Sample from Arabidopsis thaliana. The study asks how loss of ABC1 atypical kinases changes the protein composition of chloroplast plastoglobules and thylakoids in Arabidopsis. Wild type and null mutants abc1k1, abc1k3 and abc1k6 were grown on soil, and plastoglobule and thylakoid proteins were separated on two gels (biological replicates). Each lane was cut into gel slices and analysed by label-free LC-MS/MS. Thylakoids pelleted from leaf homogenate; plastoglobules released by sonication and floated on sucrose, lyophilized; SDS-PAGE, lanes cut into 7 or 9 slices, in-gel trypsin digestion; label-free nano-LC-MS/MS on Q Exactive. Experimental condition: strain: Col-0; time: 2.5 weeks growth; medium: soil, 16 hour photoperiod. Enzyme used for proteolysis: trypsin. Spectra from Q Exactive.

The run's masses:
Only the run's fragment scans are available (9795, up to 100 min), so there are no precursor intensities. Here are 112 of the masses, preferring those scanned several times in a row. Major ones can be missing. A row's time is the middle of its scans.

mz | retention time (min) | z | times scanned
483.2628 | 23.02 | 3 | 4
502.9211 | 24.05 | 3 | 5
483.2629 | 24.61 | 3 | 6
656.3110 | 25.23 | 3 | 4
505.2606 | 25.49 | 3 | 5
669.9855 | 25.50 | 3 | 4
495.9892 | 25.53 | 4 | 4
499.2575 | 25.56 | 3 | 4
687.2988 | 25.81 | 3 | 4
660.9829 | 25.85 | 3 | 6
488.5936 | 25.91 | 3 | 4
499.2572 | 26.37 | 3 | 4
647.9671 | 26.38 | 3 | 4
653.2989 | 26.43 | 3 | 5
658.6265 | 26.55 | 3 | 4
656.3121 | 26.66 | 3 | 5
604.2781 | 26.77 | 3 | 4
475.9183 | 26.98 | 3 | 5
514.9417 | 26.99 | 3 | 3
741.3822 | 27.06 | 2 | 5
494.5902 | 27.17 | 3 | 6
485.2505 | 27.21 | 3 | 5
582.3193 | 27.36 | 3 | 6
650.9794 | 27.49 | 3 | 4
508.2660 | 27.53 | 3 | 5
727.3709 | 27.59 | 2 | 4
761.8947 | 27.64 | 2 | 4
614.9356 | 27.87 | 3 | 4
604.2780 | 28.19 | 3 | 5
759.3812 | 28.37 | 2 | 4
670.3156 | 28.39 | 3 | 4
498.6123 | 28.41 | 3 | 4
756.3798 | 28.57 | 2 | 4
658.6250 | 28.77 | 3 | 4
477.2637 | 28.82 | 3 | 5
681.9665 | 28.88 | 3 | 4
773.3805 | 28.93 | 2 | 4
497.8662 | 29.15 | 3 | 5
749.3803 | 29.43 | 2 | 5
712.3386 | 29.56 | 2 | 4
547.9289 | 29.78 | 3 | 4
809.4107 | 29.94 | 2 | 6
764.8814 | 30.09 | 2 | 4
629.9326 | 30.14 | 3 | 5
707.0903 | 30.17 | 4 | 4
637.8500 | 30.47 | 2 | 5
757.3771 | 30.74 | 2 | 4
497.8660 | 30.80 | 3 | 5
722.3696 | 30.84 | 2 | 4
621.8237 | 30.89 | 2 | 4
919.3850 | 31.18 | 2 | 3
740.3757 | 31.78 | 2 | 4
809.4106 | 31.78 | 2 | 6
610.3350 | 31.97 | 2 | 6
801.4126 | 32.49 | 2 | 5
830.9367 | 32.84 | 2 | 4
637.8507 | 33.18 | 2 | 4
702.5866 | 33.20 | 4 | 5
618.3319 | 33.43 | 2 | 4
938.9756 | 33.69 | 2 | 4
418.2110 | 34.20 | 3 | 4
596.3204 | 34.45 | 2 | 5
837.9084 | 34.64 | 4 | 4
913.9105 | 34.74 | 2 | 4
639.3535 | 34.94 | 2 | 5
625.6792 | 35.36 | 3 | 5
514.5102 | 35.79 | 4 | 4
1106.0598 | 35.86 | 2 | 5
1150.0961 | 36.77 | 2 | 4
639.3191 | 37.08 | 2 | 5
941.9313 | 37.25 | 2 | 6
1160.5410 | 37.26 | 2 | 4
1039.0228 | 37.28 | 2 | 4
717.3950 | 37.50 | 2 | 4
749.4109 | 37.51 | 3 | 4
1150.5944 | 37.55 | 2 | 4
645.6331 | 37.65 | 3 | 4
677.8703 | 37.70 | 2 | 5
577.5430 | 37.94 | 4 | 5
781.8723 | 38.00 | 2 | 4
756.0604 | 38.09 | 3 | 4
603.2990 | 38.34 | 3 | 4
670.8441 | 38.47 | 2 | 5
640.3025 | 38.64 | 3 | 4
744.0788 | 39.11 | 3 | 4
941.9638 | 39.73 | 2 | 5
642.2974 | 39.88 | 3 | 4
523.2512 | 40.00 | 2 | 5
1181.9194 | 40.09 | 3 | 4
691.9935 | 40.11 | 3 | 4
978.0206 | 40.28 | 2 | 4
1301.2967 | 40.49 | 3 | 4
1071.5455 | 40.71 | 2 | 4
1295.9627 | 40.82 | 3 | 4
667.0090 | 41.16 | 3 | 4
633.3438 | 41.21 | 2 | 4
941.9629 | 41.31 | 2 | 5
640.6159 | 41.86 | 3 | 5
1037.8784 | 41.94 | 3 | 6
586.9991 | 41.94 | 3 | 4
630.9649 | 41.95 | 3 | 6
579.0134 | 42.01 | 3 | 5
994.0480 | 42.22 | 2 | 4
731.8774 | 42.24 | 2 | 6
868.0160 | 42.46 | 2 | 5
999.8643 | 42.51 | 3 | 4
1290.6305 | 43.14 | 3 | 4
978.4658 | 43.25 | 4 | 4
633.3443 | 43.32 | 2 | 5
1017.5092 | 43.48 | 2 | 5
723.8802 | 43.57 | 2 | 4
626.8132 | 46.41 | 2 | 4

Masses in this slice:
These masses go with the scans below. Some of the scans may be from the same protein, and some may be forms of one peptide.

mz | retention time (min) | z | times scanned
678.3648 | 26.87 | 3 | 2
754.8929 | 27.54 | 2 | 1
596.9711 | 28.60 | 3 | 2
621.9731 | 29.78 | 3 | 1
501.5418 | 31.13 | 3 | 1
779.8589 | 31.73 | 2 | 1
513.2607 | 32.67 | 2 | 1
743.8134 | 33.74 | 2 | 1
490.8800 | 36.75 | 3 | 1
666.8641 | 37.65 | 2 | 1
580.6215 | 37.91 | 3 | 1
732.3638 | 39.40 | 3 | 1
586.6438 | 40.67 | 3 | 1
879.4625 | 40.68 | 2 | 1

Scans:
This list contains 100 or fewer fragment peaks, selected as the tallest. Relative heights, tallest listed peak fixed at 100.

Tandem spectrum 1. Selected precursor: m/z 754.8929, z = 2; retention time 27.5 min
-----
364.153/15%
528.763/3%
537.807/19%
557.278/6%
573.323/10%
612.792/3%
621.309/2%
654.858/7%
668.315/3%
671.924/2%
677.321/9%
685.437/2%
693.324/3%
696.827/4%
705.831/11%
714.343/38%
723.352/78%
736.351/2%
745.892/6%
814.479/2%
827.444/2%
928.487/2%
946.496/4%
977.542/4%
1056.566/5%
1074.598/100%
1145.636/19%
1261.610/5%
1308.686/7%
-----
Proposed peptide: EAYAPYERPALTK (confidence 0.99)
From: Monodehydroascorbate reductase, chloroplastic/mitochondrial (MDAR5, P92947)
Ion assignments:
| m/z | ion |
|---|---|
| 364.153 | b3 |
| 537.807 | y9++ |
| 573.323 | y10++ |
| 654.858 | y11++ |
| 685.437 | y6 |
| 745.892 | prec-H2O++ |
| 814.479 | y7 |
| 977.542 | y8 |
| 1074.598 | y9 |
| 1145.636 | y10 |
| 1261.610 | b11 |
| 1308.686 | y11 |

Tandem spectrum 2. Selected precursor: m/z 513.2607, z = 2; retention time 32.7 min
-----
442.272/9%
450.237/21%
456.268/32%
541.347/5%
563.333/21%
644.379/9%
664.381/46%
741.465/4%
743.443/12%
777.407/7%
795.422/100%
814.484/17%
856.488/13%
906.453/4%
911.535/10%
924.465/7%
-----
Proposed peptide: TEMTLFQR (confidence 0.99)
From: Violaxanthin de-epoxidase, chloroplastic (VDE1, Q39249)
Ion assignments:
| m/z | ion |
|---|---|
| 563.333 | y4 |
| 664.381 | y5 |
| 777.407 | y6-H2O |
| 795.422 | y6 |
| 906.453 | y7-H2O |
| 924.465 | y7 |

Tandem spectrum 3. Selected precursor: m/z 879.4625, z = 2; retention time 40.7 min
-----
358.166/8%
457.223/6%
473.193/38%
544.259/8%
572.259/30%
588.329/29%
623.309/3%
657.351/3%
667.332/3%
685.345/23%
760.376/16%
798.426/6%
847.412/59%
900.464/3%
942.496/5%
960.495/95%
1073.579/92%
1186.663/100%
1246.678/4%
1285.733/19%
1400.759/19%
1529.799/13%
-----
Proposed peptide: DIEDVLILSGDHLYR (confidence 0.99)
From: Glucose-1-phosphate adenylyltransferase large subunit 1, chloroplastic (ADG2, P55229)
Ion assignments:
| m/z | ion |
|---|---|
| 358.166 | b3 |
| 473.193 | b4 |
| 572.259 | b5 |
| 588.329 | y4 |
| 657.351 | a6 |
| 667.332 | b6-H2O |
| 685.345 | b6 |
| 760.376 | y6 |
| 798.426 | b7 |
| 847.412 | y7 |
| 960.495 | y8 |
| 1073.579 | y9 |
| 1186.663 | y10 |
| 1285.733 | y11 |
| 1400.759 | y12 |
| 1529.799 | y13 |

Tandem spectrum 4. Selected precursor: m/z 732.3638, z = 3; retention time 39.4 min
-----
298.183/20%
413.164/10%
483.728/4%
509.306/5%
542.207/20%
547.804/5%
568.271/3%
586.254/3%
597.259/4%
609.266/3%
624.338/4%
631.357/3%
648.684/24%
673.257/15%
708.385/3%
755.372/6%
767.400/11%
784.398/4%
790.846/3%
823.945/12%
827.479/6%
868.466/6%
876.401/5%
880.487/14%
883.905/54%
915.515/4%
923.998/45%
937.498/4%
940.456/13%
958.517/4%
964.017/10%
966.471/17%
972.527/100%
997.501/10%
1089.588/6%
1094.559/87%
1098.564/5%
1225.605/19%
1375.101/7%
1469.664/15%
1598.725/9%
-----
Proposed peptide: TTILPAEDEMPEIMDSFKK (confidence 0.99)
From: Glutamate--glyoxylate aminotransferase 1 (GGAT1, Q9LR30)
Ion assignments:
| m/z | ion |
|---|---|
| 509.306 | y4 |
| 542.207 | internal PAEDE |
| 586.254 | internal PEIMD |
| 624.338 | y5 |
| 673.257 | internal PAEDEM |
| 708.385 | b7-H2O |
| 755.372 | y6 |
| 790.846 | y13-H2O++ |
| 868.466 | y7 |
| 883.905 | y15++ |
| 940.456 | y16++ |
| 997.501 | y8 |
| 1094.559 | y9 |
| 1225.605 | y10 |
| 1469.664 | y12 |
| 1598.725 | y13 |

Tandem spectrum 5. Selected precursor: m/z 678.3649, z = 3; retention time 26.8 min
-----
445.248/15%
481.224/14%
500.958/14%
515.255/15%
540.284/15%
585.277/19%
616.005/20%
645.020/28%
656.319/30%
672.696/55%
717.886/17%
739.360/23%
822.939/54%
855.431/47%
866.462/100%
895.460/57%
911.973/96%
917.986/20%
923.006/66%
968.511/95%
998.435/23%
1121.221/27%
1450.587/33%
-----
Proposed peptide: none found

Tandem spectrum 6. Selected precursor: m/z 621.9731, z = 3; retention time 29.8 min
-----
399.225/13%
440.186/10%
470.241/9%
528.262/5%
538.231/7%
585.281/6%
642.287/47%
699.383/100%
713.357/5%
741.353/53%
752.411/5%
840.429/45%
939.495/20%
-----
Proposed peptide: FEYVNGSQVVVGDEHGK (confidence 0.90)
From: Thiohydroximate-O-sulfate sulfur/sulfate-lyase (nitrile-forming) NSP1 (NSP1, Q9SDM9) (or a close relative)
Ion assignments:
| m/z | ion |
|---|---|
| 440.186 | b3 |
| 470.241 | y4 |
| 642.287 | y6 |
| 741.353 | y7 |
| 840.429 | y8 |
| 939.495 | y9 |

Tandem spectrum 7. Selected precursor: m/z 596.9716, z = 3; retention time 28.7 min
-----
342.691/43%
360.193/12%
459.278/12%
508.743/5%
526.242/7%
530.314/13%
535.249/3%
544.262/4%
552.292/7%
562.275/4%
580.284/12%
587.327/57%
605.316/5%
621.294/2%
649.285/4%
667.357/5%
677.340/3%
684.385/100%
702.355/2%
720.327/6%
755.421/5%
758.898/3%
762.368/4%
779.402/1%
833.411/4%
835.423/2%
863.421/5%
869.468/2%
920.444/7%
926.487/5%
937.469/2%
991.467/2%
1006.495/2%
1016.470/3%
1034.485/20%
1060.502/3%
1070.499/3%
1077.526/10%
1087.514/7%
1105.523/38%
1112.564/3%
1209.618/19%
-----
Proposed peptide: TPPRGTGASTWPYQNR (confidence 0.75)
From: hypothetical protein (AT9943_LOCUS10917, A0A7G2EPU8), if the peptide is right
Ion assignments:
| m/z | ion |
|---|---|
| 526.242 | y8++ |
| 562.275 | y4-H2O |
| 580.284 | y4 |
| 605.316 | b12++ |
| 667.357 | b7 |
| 677.340 | y5 |
| 835.423 | y15-H2O++ |
| 863.421 | y6 |
| 926.487 | b10 |
| 1034.485 | y8-NH3 |
| 1105.523 | y9-NH3 |
| 1112.564 | b11 |
| 1209.618 | b12 |

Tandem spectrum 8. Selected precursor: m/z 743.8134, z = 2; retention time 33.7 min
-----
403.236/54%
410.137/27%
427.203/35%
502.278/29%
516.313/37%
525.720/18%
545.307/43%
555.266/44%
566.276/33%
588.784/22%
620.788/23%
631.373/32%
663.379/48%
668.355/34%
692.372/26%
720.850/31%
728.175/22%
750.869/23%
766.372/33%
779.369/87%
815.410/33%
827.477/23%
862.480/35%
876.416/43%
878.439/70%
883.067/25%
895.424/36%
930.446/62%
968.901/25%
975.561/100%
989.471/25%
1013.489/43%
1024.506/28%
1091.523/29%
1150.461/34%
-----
Proposed peptide: MDYM[Oxidation]DFIQDHR (confidence 0.95)
From: Glucose-1-phosphate adenylyltransferase large subunit 1, chloroplastic (ADG2, P55229)
Ion assignments:
| m/z | ion |
|---|---|
| 410.137 | b3 |
| 427.203 | y3 |
| 555.266 | y4 |
| 668.355 | y5 |
| 815.410 | y6 |
| 930.446 | y7 |

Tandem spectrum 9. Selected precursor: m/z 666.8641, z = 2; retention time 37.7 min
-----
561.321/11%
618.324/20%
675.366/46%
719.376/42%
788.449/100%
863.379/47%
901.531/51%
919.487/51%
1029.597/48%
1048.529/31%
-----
Proposed peptide: GVM[Oxidation]QILNC[Carbamidomethyl]VIR[Methyl] (confidence 0.85)
From: Glutamate--glyoxylate aminotransferase 1 (GGAT1, Q9LR30) (or a close relative)
Ion assignments:
| m/z | ion |
|---|---|
| 561.321 | y4 |
| 675.366 | y5 |
| 788.449 | y6 |
| 901.531 | y7 |
| 1029.597 | y8 |

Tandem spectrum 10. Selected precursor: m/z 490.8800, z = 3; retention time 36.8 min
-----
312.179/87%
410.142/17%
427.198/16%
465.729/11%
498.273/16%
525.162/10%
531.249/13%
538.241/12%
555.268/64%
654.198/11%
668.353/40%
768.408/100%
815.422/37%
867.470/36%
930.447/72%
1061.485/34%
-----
Against scan 8, this peptide measures about 15.99 Da lighter. The peaks in common include scan 8's b3, y4, y5, y6 and y7.
Proposed peptide: MDYMDFIQDHR (confidence 0.99)
From: Glucose-1-phosphate adenylyltransferase large subunit 1, chloroplastic (ADG2, P55229)
Ion assignments:
| m/z | ion |
|---|---|
| 312.179 | y2 |
| 410.142 | b3 |
| 465.729 | y7++ |
| 531.249 | y8++ |
| 538.241 | y4-NH3 |
| 555.268 | y4 |
| 668.353 | y5 |
| 815.422 | y6 |
| 930.447 | y7 |
| 1061.485 | y8 |

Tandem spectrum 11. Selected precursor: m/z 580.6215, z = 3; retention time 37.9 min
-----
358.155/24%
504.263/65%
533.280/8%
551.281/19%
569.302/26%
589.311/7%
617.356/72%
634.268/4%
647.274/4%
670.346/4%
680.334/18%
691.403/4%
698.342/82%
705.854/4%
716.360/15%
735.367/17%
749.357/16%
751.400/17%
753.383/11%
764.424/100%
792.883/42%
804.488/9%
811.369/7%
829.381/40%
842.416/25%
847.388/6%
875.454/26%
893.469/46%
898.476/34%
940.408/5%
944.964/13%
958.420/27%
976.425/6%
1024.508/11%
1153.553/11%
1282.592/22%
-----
Proposed peptide: ELSKEEMEFLDEIK (confidence 0.99)
From: Violaxanthin de-epoxidase, chloroplastic (VDE1, Q39249)
Ion assignments:
| m/z | ion |
|---|---|
| 504.263 | y4 |
| 569.302 | b5-H2O |
| 617.356 | y5 |
| 698.342 | b6-H2O |
| 705.854 | y11++ |
| 716.360 | b6 |
| 749.357 | y12++ |
| 764.424 | y6 |
| 829.381 | b7-H2O |
| 847.388 | b7 |
| 875.454 | y7-H2O |
| 893.469 | y7 |
| 958.420 | b8-H2O |
| 976.425 | b8 |
| 1024.508 | y8 |
| 1153.553 | y9 |
| 1282.592 | y10 |

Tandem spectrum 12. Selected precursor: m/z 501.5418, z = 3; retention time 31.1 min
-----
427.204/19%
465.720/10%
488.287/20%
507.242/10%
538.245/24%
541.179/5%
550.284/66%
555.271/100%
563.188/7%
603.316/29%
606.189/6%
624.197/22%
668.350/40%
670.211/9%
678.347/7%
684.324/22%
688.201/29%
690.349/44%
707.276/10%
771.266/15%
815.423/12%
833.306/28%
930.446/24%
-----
Relative to scan 8, the neutral mass is about 15.99 Da heavier. Recurring here: scan 8's y3, y4, y5, y6 and y7.
Proposed peptide: M[Oxidation]DYM[Oxidation]DFIQDHR (confidence 0.99)
From: Glucose-1-phosphate adenylyltransferase large subunit 1, chloroplastic (ADG2, P55229)
Ion assignments:
| m/z | ion |
|---|---|
| 427.204 | y3 |
| 465.720 | y7++ |
| 538.245 | y4-NH3 |
| 555.271 | y4 |
| 624.197 | b5-CH4SO |
| 668.350 | y5 |
| 688.201 | b5 |
| 771.266 | b6-CH4SO |
| 815.423 | y6 |
| 930.446 | y7 |

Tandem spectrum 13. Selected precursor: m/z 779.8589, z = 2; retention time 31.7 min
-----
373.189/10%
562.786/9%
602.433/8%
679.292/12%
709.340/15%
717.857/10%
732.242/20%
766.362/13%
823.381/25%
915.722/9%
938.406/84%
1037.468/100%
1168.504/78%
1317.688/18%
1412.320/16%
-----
Proposed peptide: GVSFMVDNC[Carbamidomethyl]STTAR[Methyl] (confidence 0.35)
From: Ketol-acid reductoisomerase, chloroplastic (At3g58610, Q05758), if the peptide is right
Ion assignments:
| m/z | ion |
|---|---|
| 373.189 | b4-H2O |
| 709.340 | y6 |
| 823.381 | y7 |
| 938.406 | y8 |
| 1037.468 | y9 |
| 1168.504 | y10 |

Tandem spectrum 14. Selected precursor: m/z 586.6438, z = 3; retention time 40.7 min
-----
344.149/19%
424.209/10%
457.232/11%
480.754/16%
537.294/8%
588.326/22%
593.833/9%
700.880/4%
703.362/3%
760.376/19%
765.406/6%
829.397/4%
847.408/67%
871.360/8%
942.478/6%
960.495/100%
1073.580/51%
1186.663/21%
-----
The same neutral mass as scan 3, in a different charge state and at about the same time. Shared peaks include scan 3's y4, y6, y7, y8, y9 and y10.
Proposed peptide: DIEDVLILSGDHLYR (confidence 0.99)
From: Glucose-1-phosphate adenylyltransferase large subunit 1, chloroplastic (ADG2, P55229)
Ion assignments:
| m/z | ion |
|---|---|
| 344.149 | internal EDV |
| 424.209 | y7++ |
| 457.232 | internal IEDV |
| 480.754 | y8++ |
| 537.294 | y9++ |
| 588.326 | y4 |
| 593.833 | y10++ |
| 700.880 | y12++ |
| 703.362 | y5 |
| 760.376 | y6 |
| 765.406 | y13++ |
| 829.397 | y7-H2O |
| 847.408 | y7 |
| 942.478 | y8-H2O |
| 960.495 | y8 |
| 1073.580 | y9 |
| 1186.663 | y10 |

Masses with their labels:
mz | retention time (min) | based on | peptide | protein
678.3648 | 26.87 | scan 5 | unlabelled | -
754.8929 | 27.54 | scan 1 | EAYAPYERPALTK | MDAR5
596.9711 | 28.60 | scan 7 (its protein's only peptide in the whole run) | TPPRGTGASTWPYQNR (uncertain) | hypothetical protein (A0A7G2EPU8), if the peptide is right (rests on one peptide)
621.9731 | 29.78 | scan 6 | FEYVNGSQVVVGDEHGK | NSP1 (or a close relative)
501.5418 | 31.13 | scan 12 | M[Oxidation]DYM[Oxidation]DFIQDHR | ADG2
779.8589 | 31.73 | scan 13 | GVSFMVDNC[Carbamidomethyl]STTAR[Methyl] (only a guess) | At3g58610, if the peptide is right
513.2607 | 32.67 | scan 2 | TEMTLFQR | VDE1
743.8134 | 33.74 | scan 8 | MDYM[Oxidation]DFIQDHR | ADG2
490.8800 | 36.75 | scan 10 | MDYMDFIQDHR | ADG2
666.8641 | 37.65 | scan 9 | GVM[Oxidation]QILNC[Carbamidomethyl]VIR[Methyl] | GGAT1 (or a close relative)
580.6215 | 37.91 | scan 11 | ELSKEEMEFLDEIK | VDE1
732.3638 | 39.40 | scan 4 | TTILPAEDEMPEIMDSFKK | GGAT1
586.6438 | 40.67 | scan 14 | DIEDVLILSGDHLYR | ADG2
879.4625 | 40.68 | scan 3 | DIEDVLILSGDHLYR | ADG2

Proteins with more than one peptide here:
- Scans 2 and 11: 2 peptides of Violaxanthin de-epoxidase, chloroplastic (VDE1, Q39249). These scans cover residues 404-411 and 429-442 of its 462 residues.
- Scans 3, 8, 10, 12 and 14: 2 peptides of Glucose-1-phosphate adenylyltransferase large subunit 1, chloroplastic (ADG2, P55229). These scans cover residues 208-233 of its 522 residues.
- Scans 4 and 9: 2 peptides of Glutamate--glyoxylate aminotransferase 1 (GGAT1, Q9LR30). These scans cover residues 142-152 and 445-463 of its 481 residues. 1 of the peptides could also come from a close relative.